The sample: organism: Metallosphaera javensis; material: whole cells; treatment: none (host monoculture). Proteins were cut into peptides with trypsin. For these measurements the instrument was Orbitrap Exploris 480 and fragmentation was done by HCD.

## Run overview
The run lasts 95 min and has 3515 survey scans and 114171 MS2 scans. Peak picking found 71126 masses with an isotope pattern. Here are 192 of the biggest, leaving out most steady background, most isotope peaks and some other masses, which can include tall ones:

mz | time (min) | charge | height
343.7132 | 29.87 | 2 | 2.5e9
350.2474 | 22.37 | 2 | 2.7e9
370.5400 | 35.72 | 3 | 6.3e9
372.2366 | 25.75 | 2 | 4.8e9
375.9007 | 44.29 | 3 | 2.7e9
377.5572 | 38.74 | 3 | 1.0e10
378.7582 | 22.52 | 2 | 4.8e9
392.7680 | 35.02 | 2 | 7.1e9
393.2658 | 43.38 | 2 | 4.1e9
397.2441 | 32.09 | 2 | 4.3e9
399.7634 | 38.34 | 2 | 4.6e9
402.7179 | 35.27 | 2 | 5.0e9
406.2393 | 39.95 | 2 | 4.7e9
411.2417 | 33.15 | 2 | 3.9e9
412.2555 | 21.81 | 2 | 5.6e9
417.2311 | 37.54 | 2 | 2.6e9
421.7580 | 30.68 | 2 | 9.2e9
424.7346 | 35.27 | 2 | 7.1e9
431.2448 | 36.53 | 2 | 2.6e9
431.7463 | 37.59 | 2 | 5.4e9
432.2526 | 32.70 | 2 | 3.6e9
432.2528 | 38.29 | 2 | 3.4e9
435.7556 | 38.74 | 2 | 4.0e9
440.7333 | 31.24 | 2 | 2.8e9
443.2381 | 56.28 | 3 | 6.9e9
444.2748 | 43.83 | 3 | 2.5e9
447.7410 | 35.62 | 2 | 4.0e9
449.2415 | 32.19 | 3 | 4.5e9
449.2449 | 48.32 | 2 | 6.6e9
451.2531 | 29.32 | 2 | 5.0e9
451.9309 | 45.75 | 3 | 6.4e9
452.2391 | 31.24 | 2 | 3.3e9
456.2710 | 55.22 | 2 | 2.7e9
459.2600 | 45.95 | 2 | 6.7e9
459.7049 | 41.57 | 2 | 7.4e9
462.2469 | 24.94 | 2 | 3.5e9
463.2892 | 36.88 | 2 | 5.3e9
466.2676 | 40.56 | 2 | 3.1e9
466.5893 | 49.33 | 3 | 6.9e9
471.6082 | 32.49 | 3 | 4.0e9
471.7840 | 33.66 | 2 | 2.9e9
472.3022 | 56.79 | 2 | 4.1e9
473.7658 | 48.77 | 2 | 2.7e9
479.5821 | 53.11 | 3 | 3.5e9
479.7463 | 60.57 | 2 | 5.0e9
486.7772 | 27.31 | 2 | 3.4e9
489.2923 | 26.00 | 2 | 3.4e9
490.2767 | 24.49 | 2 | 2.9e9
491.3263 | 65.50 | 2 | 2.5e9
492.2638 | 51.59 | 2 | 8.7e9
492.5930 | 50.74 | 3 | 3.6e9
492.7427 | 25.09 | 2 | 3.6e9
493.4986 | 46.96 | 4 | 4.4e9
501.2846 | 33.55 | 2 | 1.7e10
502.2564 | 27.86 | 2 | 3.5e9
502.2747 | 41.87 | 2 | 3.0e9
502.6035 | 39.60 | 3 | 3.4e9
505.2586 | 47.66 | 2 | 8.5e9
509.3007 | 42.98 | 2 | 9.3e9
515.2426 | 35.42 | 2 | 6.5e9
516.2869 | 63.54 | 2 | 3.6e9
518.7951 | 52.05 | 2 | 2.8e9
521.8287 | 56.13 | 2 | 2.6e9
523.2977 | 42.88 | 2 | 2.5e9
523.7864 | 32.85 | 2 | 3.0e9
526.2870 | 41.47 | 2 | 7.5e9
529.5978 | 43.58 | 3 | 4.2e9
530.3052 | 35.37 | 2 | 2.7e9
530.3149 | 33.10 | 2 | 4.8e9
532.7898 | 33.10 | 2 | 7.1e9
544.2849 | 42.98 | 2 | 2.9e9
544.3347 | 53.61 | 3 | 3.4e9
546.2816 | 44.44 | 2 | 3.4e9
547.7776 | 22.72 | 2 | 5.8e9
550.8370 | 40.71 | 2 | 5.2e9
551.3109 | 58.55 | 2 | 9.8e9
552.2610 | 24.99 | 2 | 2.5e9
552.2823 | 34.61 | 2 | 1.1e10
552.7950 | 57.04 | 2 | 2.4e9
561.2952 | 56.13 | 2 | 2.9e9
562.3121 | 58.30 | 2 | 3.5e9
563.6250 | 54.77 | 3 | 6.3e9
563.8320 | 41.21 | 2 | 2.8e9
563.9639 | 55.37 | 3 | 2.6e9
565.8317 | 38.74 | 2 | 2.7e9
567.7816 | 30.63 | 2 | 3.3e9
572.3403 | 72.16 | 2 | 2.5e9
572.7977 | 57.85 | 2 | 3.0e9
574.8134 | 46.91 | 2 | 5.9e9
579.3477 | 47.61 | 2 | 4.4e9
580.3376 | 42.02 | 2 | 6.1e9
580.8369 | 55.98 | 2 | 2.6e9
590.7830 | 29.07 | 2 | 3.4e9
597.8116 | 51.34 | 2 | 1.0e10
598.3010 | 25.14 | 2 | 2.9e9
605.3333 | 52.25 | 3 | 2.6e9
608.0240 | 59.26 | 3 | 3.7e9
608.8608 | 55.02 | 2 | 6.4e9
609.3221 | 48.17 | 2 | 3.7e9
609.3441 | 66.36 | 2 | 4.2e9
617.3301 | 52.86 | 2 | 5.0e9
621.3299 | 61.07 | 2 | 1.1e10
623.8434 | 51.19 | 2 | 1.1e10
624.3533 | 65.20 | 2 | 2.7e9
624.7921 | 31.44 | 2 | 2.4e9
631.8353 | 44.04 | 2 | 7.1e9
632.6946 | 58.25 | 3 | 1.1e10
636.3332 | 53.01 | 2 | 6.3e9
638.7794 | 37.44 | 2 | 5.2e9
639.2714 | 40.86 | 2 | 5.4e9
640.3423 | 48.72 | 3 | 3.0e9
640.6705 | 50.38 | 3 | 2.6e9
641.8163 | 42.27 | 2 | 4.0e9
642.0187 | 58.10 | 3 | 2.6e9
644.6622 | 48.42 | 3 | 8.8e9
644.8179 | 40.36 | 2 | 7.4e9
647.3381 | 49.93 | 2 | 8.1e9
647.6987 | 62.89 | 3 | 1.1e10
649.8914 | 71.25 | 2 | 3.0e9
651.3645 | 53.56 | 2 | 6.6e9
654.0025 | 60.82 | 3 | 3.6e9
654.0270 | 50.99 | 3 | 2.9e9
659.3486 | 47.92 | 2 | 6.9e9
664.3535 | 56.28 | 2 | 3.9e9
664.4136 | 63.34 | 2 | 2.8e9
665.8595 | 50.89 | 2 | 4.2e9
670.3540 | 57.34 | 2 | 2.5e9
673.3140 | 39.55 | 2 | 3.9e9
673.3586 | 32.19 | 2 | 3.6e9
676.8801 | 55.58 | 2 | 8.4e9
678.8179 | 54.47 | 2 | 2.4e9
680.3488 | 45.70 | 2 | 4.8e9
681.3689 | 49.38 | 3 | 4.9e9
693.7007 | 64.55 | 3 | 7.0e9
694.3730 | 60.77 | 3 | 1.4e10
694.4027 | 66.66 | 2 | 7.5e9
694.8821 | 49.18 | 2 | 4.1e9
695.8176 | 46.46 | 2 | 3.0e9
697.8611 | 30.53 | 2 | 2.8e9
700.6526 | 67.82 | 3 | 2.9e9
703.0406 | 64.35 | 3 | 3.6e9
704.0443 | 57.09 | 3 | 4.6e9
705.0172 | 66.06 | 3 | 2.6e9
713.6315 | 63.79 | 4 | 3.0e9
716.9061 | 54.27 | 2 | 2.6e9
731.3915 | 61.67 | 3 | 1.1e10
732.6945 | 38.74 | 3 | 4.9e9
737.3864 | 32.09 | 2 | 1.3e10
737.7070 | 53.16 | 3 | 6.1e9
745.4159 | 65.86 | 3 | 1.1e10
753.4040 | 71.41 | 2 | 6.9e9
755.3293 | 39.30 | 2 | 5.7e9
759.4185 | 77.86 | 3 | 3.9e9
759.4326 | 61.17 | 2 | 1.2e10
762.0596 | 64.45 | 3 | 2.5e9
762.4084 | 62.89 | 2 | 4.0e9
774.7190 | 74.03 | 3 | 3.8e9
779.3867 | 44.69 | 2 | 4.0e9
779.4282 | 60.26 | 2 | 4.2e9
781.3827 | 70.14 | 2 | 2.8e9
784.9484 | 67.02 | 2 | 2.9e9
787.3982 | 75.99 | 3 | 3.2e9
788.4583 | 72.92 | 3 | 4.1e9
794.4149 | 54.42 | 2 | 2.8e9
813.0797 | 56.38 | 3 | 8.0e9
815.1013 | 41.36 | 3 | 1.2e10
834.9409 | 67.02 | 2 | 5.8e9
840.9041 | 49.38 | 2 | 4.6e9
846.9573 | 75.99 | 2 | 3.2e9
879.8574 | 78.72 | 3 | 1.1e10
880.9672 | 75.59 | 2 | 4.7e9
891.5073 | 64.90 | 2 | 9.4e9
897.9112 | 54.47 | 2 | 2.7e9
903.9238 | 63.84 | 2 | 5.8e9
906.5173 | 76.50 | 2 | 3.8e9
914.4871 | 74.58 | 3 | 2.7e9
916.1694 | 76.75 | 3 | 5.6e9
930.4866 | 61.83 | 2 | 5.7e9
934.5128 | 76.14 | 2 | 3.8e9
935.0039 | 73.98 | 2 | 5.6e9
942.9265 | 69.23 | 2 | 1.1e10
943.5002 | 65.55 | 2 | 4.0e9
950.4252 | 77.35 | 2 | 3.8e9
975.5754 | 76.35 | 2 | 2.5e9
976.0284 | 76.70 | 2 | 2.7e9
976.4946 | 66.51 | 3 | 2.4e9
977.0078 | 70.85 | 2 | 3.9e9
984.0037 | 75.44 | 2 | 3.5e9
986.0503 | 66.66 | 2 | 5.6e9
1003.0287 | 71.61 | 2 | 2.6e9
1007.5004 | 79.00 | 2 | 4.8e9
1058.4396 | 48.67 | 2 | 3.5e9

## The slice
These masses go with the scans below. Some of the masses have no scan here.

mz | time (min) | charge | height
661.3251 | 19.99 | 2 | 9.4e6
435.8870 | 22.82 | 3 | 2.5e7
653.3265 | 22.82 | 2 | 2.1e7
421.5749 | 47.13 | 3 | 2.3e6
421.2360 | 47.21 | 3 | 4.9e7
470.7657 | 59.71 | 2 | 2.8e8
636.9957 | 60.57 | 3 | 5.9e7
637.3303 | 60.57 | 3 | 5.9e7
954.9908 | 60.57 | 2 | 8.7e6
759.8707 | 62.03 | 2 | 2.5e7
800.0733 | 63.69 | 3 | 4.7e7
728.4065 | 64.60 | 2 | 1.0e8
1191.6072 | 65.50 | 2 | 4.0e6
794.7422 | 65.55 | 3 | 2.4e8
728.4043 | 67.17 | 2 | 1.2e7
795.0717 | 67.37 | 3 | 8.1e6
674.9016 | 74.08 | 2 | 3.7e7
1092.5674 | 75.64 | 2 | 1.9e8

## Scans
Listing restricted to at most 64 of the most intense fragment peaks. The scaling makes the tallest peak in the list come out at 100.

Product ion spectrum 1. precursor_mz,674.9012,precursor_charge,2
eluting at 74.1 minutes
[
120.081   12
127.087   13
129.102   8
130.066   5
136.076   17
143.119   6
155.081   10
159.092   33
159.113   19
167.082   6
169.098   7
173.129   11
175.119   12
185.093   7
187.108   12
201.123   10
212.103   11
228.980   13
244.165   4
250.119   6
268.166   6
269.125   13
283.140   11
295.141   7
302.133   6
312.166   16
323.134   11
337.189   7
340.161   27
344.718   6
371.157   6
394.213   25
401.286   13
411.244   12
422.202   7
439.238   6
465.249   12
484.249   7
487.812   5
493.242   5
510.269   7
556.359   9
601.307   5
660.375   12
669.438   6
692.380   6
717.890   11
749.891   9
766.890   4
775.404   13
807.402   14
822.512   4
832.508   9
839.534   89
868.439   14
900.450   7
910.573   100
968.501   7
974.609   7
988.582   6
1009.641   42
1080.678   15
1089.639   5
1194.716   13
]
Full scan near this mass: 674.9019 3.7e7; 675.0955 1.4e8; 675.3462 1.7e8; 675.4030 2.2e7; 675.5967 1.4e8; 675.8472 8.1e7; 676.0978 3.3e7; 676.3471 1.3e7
Assigned peaks:
175.119: y1 +R
401.286: y3 +LI
839.534: y7
910.573: y8 +A
1009.641: y9 +V
1080.678: y10 +A
1194.716: y11 +N
155.081: b2 +GP
269.125: b3 +N
340.161: b4 +A
510.269: b6 +VA
822.512: y7-NH3
323.134: b4-NH3
422.202: b5-NH3
493.242: b6-NH3
127.087: a2
312.166: a4
169.098: int AP
212.103: int PN
268.166: int VAP
283.140: int PNA
Peptide candidates:
1) GPNAVAPLLDLIR | 0.99

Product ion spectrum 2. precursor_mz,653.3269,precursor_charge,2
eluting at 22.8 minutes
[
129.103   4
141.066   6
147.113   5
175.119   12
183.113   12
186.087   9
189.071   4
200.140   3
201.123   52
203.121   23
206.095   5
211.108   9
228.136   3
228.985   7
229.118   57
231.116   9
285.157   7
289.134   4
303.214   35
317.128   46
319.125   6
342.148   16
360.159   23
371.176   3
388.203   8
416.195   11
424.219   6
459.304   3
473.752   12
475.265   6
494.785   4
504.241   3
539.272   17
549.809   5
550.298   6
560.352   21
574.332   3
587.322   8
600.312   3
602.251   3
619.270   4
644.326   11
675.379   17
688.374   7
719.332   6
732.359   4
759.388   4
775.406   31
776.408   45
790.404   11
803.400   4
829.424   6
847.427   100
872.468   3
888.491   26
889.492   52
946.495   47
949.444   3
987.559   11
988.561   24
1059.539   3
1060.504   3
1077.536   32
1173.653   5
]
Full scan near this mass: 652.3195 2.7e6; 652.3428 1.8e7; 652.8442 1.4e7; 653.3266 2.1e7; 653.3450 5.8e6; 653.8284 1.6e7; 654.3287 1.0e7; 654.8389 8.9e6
Assigned peaks:
147.113: y1 +K
459.304: y4 +GRV
560.352: y5 +T
675.379: y6 +D
790.404: y7 +D
847.427: y8 +G
424.219: y8 2+
946.495: y9 +V
473.752: y9 2+
1077.536: y10 +M
539.272: y10 2+
229.118: b2 +EV
360.159: b3 +M
129.103: y1-H2O
829.424: y8-H2O
1060.504: y10-NH3
211.108: b2-H2O
342.148: b3-H2O
201.123: a2
644.326: p-H2O 2+
203.121: int VM-CO
231.116: int VM
Peptide candidates:
1) EVMVGDDTGRVK | 0.98

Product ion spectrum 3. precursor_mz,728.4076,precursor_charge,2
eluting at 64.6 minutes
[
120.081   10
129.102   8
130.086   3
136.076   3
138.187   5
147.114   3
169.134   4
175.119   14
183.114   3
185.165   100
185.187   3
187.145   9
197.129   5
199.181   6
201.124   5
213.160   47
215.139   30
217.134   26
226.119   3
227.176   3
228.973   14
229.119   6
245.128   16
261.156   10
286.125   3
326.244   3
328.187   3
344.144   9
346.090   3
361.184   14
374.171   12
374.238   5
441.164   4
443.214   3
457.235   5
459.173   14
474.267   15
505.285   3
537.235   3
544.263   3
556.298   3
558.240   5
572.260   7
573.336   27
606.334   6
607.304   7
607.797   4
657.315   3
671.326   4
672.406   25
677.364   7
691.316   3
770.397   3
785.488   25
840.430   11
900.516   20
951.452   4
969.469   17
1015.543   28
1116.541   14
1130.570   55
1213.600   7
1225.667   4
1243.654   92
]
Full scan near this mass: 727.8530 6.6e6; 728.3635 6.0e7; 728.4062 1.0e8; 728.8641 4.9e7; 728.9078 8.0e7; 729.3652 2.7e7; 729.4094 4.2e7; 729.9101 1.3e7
Assigned peaks:
175.119: y1 +R
361.184: y3 +GE
474.267: y4 +I
573.336: y5 +V
672.406: y6 +V
785.488: y7 +L
900.516: y8 +D
1015.543: y9 +D
1130.570: y10 +D
1243.654: y11 +L
213.160: b2 +VI
326.244: b3 +L
556.298: b5 +DD
671.326: b6 +D
185.165: a2
199.181: int IL-CO
201.124: int LD-CO
227.176: int IL
229.119: int LD
328.187: int DLV
344.144: int LDD
346.090: int DDD
443.214: int DDLV
459.173: int LDDD
Peptide candidates:
1) VILDDDLVVIGER | 0.99
Likely interfering peptide: ELPFEYATMLNK, charge 2, m/z 728.36; its peaks: y1 147.114, y2 261.156, y3 374.238, y6 677.364, y7 840.430, b8 951.452, y8 969.469, y9 1116.541, y10 1213.600

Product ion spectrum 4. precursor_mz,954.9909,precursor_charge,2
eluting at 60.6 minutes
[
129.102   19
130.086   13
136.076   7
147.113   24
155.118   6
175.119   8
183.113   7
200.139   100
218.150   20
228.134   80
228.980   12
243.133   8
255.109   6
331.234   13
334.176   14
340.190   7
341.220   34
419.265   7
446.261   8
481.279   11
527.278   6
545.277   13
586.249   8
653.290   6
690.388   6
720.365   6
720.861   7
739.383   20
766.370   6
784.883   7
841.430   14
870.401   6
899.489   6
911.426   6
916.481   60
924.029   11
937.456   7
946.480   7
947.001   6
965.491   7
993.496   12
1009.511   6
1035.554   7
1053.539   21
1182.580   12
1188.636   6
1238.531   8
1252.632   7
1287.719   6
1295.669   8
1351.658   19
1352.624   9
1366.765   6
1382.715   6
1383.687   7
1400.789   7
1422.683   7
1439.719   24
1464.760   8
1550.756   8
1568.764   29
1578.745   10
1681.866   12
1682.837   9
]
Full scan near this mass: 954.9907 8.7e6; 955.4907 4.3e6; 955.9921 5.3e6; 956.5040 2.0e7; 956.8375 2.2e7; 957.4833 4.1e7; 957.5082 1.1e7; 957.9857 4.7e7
Assigned peaks:
147.113: y1 +K
218.150: y2 +A
331.234: y3 +L
446.261: y4 +D
690.388: y6 +LM
916.481: y8 +PE
1053.539: y9 +H
1182.580: y10 +E
1295.669: y11 +L
1439.719: y13 +GS
720.365: y13 2+
1568.764: y14 +E
784.883: y14 2+
841.430: y15 2+ +I
228.134: b2 +NL
341.220: b3 +I
527.278: b5 +EG
993.496: b9
1578.745: b14
129.102: y1-H2O
130.086: y1-NH3
1422.683: y13-NH3
1550.756: y14-H2O
200.139: a2
946.480: p-NH3 2+
243.133: int IE
720.861: y13 2+ isotope
Peptide candidates:
1) NLIEGSLEHPELMDLAK | 0.99

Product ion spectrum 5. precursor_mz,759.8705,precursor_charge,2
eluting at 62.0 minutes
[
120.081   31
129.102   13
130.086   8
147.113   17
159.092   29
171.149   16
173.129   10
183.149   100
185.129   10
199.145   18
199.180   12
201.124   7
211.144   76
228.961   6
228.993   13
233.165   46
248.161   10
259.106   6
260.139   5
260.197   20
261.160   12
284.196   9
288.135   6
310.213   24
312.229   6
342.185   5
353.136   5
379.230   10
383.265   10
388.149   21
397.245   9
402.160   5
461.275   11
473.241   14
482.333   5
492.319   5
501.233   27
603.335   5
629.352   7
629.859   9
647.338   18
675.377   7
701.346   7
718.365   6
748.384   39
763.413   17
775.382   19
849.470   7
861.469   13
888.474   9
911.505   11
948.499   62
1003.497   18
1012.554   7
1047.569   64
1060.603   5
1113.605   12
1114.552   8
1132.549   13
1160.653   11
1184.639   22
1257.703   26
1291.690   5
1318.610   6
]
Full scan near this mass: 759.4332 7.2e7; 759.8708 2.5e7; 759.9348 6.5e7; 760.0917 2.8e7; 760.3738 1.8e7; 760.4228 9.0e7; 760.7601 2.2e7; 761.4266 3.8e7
Assigned peaks: none
Peptide candidates: not identified
A peptide near this m/z would explain some peaks: FIPIVSITGENVTK, charge 2, m/z 759.43; its peaks: y1 147.113, y2 248.161, b2 261.160, y4 461.275, y6 647.338, y7 748.384, y8 861.469, y9 948.499, y10 1047.569, y11 1160.653, y12 1257.703

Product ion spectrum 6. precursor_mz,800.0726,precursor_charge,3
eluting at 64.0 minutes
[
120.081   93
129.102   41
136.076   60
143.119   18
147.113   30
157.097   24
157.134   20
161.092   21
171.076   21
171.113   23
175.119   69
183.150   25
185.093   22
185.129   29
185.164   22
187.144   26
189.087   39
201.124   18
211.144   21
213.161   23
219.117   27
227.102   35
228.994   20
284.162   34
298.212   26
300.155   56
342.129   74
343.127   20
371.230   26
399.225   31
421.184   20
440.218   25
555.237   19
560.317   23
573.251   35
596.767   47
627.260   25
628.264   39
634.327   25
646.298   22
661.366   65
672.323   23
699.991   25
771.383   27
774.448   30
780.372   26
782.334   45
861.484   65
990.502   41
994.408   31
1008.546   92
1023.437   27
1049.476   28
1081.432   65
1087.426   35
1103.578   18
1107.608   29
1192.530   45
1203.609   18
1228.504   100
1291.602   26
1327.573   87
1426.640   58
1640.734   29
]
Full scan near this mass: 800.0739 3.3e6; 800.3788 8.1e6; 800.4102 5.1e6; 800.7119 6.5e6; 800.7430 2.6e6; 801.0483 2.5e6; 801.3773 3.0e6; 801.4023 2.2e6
Assigned peaks:
175.119: y1 +R
560.317: y5
661.366: y6 +T
774.448: y7 +I
861.484: y8 +S
1008.546: y9 +F
1107.608: y10 +V
780.372: b7
1192.530: b11
596.767: b11 2+
1291.602: b12 +V
646.298: b12 2+
219.117: a2
421.184: int DAPH
120.081: immonium F
Peptide candidates:
1) M[Oxidation]VDAPHLPEGEVVFSITNTGIR | 0.90

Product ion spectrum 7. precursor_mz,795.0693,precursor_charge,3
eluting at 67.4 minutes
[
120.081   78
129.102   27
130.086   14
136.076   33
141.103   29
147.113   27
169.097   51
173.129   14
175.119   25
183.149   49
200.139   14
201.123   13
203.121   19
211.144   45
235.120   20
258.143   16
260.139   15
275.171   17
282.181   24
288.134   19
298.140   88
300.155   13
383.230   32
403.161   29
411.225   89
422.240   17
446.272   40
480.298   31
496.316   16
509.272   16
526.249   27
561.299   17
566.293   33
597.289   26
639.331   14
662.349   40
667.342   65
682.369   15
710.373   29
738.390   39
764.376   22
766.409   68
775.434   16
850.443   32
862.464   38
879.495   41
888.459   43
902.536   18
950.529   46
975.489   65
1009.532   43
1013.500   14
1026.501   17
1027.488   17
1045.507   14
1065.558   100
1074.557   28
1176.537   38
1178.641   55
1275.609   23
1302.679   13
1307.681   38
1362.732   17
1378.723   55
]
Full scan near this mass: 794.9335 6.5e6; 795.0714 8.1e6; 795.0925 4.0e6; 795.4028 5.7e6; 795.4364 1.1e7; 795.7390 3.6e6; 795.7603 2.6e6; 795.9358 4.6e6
Assigned peaks:
175.119: y1 +R
446.272: y4 +TGI
561.299: y5 +N[Deamidated]
662.349: y6 +T
775.434: y7 +I
862.464: y8 +S
1009.532: y9 +F
764.376: b7
1176.537: b11
1275.609: b12 +V
203.121: a2
120.081: immonium F
Peptide candidates:
1) MVDAPHLPEGEVVFSITN[Deamidated]TGIR | 0.90

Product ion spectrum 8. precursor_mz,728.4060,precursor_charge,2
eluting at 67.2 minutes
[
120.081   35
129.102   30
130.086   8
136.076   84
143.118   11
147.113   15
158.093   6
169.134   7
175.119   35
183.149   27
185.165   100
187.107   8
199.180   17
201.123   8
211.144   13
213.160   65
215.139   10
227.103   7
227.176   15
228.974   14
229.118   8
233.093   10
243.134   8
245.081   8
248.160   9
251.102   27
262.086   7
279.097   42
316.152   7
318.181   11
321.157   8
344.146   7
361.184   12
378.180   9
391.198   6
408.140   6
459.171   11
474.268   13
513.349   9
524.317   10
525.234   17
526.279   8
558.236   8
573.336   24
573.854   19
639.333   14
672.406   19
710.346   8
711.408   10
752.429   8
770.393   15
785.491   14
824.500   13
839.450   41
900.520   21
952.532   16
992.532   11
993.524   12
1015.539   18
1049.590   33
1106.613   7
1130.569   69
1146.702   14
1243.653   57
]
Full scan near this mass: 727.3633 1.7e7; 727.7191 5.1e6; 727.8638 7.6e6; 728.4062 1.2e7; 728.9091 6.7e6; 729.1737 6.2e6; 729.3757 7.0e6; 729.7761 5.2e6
Same precursor as scan 3, but 3 min later. Shared peaks include scan 3's y4, y5, y6, y7, y8, y9, y10 and y11.
Assigned peaks:
175.119: y1 +R
361.184: y3 +GE
474.268: y4 +I
573.336: y5 +V
672.406: y6 +V
785.491: y7 +L
900.520: y8 +D
1015.539: y9 +D
1130.569: y10 +D
1243.653: y11 +L
213.160: b2 +VI
158.093: y1-NH3
185.165: a2
344.146: int LDD
459.171: int LDDD
Peptide candidates:
1) VILDDDLVVIGER | 0.99

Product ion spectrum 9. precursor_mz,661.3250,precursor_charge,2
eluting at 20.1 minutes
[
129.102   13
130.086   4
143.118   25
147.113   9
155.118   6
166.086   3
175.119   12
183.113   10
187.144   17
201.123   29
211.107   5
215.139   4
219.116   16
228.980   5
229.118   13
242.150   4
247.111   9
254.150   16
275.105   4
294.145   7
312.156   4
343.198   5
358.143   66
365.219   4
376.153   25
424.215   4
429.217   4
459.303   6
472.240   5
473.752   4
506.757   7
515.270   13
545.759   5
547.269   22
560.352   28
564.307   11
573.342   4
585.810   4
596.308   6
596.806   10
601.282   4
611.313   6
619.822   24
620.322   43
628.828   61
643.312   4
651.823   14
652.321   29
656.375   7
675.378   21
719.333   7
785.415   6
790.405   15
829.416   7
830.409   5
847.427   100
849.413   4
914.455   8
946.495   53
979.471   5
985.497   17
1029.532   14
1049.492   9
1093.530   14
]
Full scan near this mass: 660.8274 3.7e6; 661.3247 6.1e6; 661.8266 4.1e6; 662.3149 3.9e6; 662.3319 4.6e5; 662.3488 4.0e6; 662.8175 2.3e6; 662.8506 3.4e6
Against scan 2, the neutral mass is about 16.00 Da heavier. Recurring here: that scan's y4, y5, y6, y7, y8, y8 2+, y9 and y9 2+. Shifted by that mass, divided by the ion's charge: scan 2's b3 to 376.153, y10 to 1093.530, y10 2+ to 547.269.
Assigned peaks:
147.113: y1 +K
459.303: y4 +GRV
560.352: y5 +T
675.378: y6 +D
790.405: y7 +D
847.427: y8 +G
424.215: y8 2+
946.495: y9 +V
473.752: y9 2+
1093.530: y10 +M[Oxidation]
547.269: y10 2+
596.806: y11 2+ +V
229.118: b2 +EV
376.153: b3 +M[Oxidation]
129.102: y1-H2O
130.086: y1-NH3
829.416: y8-H2O
1029.532: y10-CH4SO
515.270: y10-CH4SO 2+
211.107: b2-H2O
312.156: b3-CH4SO
358.143: b3-H2O
201.123: a2
652.321: p-H2O 2+
219.116: int VM[Oxidation]-CO
247.111: int VM[Oxidation]
Peptide candidates:
1) EVM[Oxidation]VGDDTGRVK | 0.99

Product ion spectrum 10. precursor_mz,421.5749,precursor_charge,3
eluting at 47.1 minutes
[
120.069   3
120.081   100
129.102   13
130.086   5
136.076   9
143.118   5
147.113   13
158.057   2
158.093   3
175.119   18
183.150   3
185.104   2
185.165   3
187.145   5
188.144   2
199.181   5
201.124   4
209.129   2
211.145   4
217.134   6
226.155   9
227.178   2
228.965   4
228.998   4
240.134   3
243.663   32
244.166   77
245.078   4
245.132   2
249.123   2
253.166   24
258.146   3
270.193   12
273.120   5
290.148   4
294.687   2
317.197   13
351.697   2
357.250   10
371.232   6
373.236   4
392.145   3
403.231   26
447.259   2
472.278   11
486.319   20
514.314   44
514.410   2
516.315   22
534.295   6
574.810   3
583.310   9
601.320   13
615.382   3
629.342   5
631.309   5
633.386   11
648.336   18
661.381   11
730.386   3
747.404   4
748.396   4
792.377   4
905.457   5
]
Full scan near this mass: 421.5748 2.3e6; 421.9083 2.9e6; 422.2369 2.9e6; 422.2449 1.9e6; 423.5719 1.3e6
Assigned peaks:
147.113: y1 +K
244.166: y2 +P
357.250: y3 +L
472.278: y4 +D
601.320: y5 +E
748.396: y6 +F
574.810: y9 2+ +RPF
270.193: b2 +IR
514.314: b4 +PF
661.381: b5 +F
905.457: b7 +ED
129.102: y1-H2O
130.086: y1-NH3
226.155: y2-H2O
583.310: y5-H2O
253.166: b2-NH3
175.119: b3-H2O 2+
486.319: a4
633.386: a5
183.150: int LP-CO
211.145: int LP
245.078: int ED
392.145: int FED
120.081: immonium F
Peptide candidates:
1) IRPFFEDLPK selected as M+1 | 0.90

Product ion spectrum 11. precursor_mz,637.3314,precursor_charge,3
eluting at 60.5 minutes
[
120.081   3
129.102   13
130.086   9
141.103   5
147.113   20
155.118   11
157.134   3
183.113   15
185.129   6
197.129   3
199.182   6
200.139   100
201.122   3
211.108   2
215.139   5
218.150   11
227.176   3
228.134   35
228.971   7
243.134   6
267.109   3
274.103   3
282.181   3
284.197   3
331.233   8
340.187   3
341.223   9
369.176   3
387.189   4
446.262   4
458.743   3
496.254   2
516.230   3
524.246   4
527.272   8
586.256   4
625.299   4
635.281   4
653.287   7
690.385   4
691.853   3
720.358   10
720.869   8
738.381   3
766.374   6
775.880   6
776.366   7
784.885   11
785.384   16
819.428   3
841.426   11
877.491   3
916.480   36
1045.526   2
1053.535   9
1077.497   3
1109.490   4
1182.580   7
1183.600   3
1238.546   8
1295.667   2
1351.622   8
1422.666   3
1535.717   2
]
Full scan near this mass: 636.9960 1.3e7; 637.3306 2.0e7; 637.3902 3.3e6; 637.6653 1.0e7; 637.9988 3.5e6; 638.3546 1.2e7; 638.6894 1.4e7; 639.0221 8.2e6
Assigned peaks:
147.113: y1 +K
218.150: y2 +A
331.233: y3 +L
446.262: y4 +D
690.385: y6 +LM
819.428: y7 +E
916.480: y8 +P
458.743: y8 2+
1053.535: y9 +H
527.272: y9 2+
1182.580: y10 +E
1295.667: y11 +L
691.853: y12 2+ +S
720.358: y13 2+ +G
784.885: y14 2+ +E
841.426: y15 2+ +I
228.134: b2 +NL
129.102: y1-H2O
130.086: y1-NH3
201.122: y2-NH3
775.880: y14-H2O 2+
776.366: y14-NH3 2+
211.108: b2-NH3
200.139: a2
157.134: int LA-CO
185.129: int LA
199.182: int LI-CO
215.139: int IE-CO
227.176: int LI
243.134: int IE
267.109: int EH
274.103: int EGS
340.187: int PEL
387.189: int IEGS
586.256: int PELMD
785.384: y14 2+ isotope
Peptide candidates:
1) NLIEGSLEHPELMDLAK selected as M+1 | 0.99

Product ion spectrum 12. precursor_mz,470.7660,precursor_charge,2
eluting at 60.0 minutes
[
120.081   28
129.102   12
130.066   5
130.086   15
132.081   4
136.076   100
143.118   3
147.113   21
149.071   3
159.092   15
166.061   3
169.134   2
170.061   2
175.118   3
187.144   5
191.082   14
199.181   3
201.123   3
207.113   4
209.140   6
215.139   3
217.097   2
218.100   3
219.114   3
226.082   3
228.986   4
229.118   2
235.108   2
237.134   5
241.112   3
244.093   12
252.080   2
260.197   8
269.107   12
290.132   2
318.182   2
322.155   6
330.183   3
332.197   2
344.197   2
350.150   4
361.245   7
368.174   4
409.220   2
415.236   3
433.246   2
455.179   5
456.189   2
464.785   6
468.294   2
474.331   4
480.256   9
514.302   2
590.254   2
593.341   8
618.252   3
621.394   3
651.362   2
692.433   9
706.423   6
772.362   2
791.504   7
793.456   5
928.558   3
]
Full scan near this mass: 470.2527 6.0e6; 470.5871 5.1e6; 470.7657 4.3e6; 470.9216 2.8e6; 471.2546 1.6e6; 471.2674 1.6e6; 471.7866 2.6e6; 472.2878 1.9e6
Assigned peaks:
175.118: y1 +R
409.220: y3 +FS
480.256: y4 +A
593.341: y5 +L
706.423: y6 +L
793.456: y7 +S
235.108: b2 +FS
217.097: b2-H2O
330.183: b3-H2O
514.302: b5-H2O
207.113: a2
120.081: immonium F
Peptide candidates:
1) FSLLAFSR | 0.99

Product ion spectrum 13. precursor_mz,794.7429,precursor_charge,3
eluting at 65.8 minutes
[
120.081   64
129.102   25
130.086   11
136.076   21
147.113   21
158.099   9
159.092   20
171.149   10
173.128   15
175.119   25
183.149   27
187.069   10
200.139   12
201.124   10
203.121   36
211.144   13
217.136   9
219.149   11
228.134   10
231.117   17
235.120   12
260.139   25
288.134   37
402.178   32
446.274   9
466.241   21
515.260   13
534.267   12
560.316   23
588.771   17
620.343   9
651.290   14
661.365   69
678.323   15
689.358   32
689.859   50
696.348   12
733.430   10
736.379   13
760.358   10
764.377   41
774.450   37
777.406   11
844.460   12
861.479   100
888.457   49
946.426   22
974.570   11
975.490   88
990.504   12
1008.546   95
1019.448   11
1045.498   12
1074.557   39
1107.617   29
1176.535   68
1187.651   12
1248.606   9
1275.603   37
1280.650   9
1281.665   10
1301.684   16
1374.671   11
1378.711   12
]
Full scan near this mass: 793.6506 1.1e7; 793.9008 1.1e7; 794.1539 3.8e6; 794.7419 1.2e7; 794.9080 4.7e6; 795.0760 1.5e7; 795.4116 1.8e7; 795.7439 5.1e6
Against scan 7, the neutral mass is about 0.98 Da lighter. Recurring here: that scan's b7, b11, b12, y1 and y4. Shifted by that mass: scan 7's y5 to 560.316, y6 to 661.365, y7 to 774.450, y8 to 861.479, y9 to 1008.546.
Assigned peaks:
175.119: y1 +R
446.274: y4 +TGI
560.316: y5 +N
661.365: y6 +T
774.450: y7 +I
861.479: y8 +S
1008.546: y9 +F
1107.617: y10 +V
231.117: b2 +MV
651.290: b6
764.377: b7 +L
1176.535: b11
588.771: b11 2+
1275.603: b12 +V
1374.671: b13 +V
844.460: y8-NH3
203.121: a2
736.379: a7
173.128: int SI-CO
183.149: int LP-CO
201.124: int SI
211.144: int LP
235.120: int PH
120.081: immonium F
Peptide candidates:
1) MVDAPHLPEGEVVFSITNTGIR | 0.99
Likely interfering peptide: TWNLVSPLPDAYGR, charge 2, m/z 794.91; its peaks: b2 288.134, b3 402.178, y4 466.241, b4 515.260, y6 678.323, y8 888.457, y9 975.490, y10 1074.557, y12 1301.684

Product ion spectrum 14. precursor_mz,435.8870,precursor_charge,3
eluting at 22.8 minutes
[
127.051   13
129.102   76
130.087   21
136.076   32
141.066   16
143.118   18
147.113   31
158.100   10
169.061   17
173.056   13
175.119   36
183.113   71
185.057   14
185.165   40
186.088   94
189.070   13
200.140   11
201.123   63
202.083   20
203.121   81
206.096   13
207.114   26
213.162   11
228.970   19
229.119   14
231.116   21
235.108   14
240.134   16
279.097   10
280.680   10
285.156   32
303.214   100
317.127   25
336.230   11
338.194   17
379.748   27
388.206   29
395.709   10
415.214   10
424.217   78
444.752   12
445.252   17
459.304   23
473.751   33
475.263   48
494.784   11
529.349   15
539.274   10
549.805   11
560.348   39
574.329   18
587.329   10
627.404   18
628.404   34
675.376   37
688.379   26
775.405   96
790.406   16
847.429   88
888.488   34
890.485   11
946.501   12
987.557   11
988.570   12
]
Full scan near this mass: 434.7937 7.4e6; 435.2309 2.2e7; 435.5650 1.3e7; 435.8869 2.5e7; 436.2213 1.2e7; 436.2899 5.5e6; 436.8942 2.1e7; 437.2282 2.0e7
The same neutral mass as scan 2, at another charge and at about the same time. Shared peaks include scan 2's y5, y6, y7, y8, y8 2+, y9, y9 2+ and y10 2+.
Assigned peaks:
147.113: y1 +K
459.304: y4 +GRV
560.348: y5 +T
280.680: y5 2+
675.376: y6 +D
338.194: y6 2+
790.406: y7 +D
395.709: y7 2+
847.429: y8 +G
424.217: y8 2+
946.501: y9 +V
473.751: y9 2+
539.274: y10 2+ +M
229.119: b2 +EV
129.102: y1-H2O
130.087: y1-NH3
415.214: y8-H2O 2+
201.123: a2
Peptide candidates:
1) EVMVGDDTGRVK | 0.99

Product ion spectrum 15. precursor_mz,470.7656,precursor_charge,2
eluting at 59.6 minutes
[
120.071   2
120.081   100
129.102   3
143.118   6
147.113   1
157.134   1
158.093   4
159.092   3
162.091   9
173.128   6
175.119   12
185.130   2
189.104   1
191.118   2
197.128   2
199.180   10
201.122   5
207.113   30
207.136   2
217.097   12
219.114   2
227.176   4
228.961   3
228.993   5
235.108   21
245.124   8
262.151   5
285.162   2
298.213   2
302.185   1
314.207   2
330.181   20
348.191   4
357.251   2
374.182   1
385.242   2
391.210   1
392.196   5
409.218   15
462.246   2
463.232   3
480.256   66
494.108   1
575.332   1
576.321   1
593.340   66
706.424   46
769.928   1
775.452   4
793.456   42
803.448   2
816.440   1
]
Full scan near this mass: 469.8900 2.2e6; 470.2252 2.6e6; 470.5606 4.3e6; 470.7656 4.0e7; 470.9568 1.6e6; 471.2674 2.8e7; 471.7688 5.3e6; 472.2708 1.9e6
Same precursor as scan 12 and at about the same time. Shared peaks include that scan's b2, y1, y3, y4, y5, y6 and y7.
Assigned peaks:
175.119: y1 +R
262.151: y2 +S
409.218: y3 +F
480.256: y4 +A
593.340: y5 +L
706.424: y6 +L
793.456: y7 +S
235.108: b2 +FS
348.191: b3 +L
158.093: y1-NH3
245.124: y2-NH3
391.210: y3-H2O
392.196: y3-NH3
462.246: y4-H2O
463.232: y4-NH3
575.332: y5-H2O
775.452: y7-H2O
217.097: b2-H2O
330.181: b3-H2O
207.113: a2
157.134: int LA-CO
173.128: int SL-CO
185.130: int LA
191.118: int AF-CO
199.180: int LL-CO
201.122: int SL
219.114: int AF
227.176: int LL
298.213: int LLA
314.207: int SLL
385.242: int SLLA
120.081: immonium F
Peptide candidates:
1) FSLLAFSR | 0.99

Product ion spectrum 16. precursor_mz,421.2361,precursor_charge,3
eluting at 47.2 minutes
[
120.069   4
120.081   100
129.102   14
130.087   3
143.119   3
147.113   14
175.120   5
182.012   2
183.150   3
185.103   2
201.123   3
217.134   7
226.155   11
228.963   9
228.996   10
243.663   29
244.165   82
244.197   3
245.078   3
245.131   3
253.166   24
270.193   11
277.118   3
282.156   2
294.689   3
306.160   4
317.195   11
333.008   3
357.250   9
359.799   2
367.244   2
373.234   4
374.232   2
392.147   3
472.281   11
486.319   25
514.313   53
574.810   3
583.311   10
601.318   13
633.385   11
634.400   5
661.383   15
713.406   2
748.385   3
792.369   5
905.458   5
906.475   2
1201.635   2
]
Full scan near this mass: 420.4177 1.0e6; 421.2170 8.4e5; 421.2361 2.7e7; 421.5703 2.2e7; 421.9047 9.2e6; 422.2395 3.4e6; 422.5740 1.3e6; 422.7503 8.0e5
Assigned peaks:
147.113: y1 +K
244.165: y2 +P
357.250: y3 +L
472.281: y4 +D
601.318: y5 +E
748.385: y6 +F
574.810: y9 2+ +RPF
270.193: b2 +IR
367.244: b3 +P
514.313: b4 +F
661.383: b5 +F
905.458: b7 +ED
129.102: y1-H2O
130.087: y1-NH3
226.155: y2-H2O
583.311: y5-H2O
253.166: b2-NH3
175.120: b3-H2O 2+
486.319: a4
633.385: a5
217.134: int PF-CO
245.078: int ED
245.131: int PF
277.118: int FE
392.147: int FED
120.081: immonium F
Peptide candidates:
1) IRPFFEDLPK | 0.99

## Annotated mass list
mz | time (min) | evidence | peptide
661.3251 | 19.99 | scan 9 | EVM[Oxidation]VGDDTGRVK
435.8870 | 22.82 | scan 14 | EVMVGDDTGRVK
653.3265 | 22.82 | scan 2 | EVMVGDDTGRVK
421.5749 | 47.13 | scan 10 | IRPFFEDLPK selected as M+1
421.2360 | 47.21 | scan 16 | IRPFFEDLPK
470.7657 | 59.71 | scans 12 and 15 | FSLLAFSR
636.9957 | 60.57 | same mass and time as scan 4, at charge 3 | NLIEGSLEHPELMDLAK
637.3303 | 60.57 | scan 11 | NLIEGSLEHPELMDLAK selected as M+1
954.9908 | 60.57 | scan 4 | NLIEGSLEHPELMDLAK
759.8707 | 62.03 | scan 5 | no label
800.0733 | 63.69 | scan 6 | M[Oxidation]VDAPHLPEGEVVFSITNTGIR
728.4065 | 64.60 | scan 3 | VILDDDLVVIGER
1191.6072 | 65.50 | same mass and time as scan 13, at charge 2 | MVDAPHLPEGEVVFSITNTGIR
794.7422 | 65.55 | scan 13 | MVDAPHLPEGEVVFSITNTGIR
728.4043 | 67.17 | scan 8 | VILDDDLVVIGER
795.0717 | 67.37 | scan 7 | MVDAPHLPEGEVVFSITN[Deamidated]TGIR
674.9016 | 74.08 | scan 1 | GPNAVAPLLDLIR
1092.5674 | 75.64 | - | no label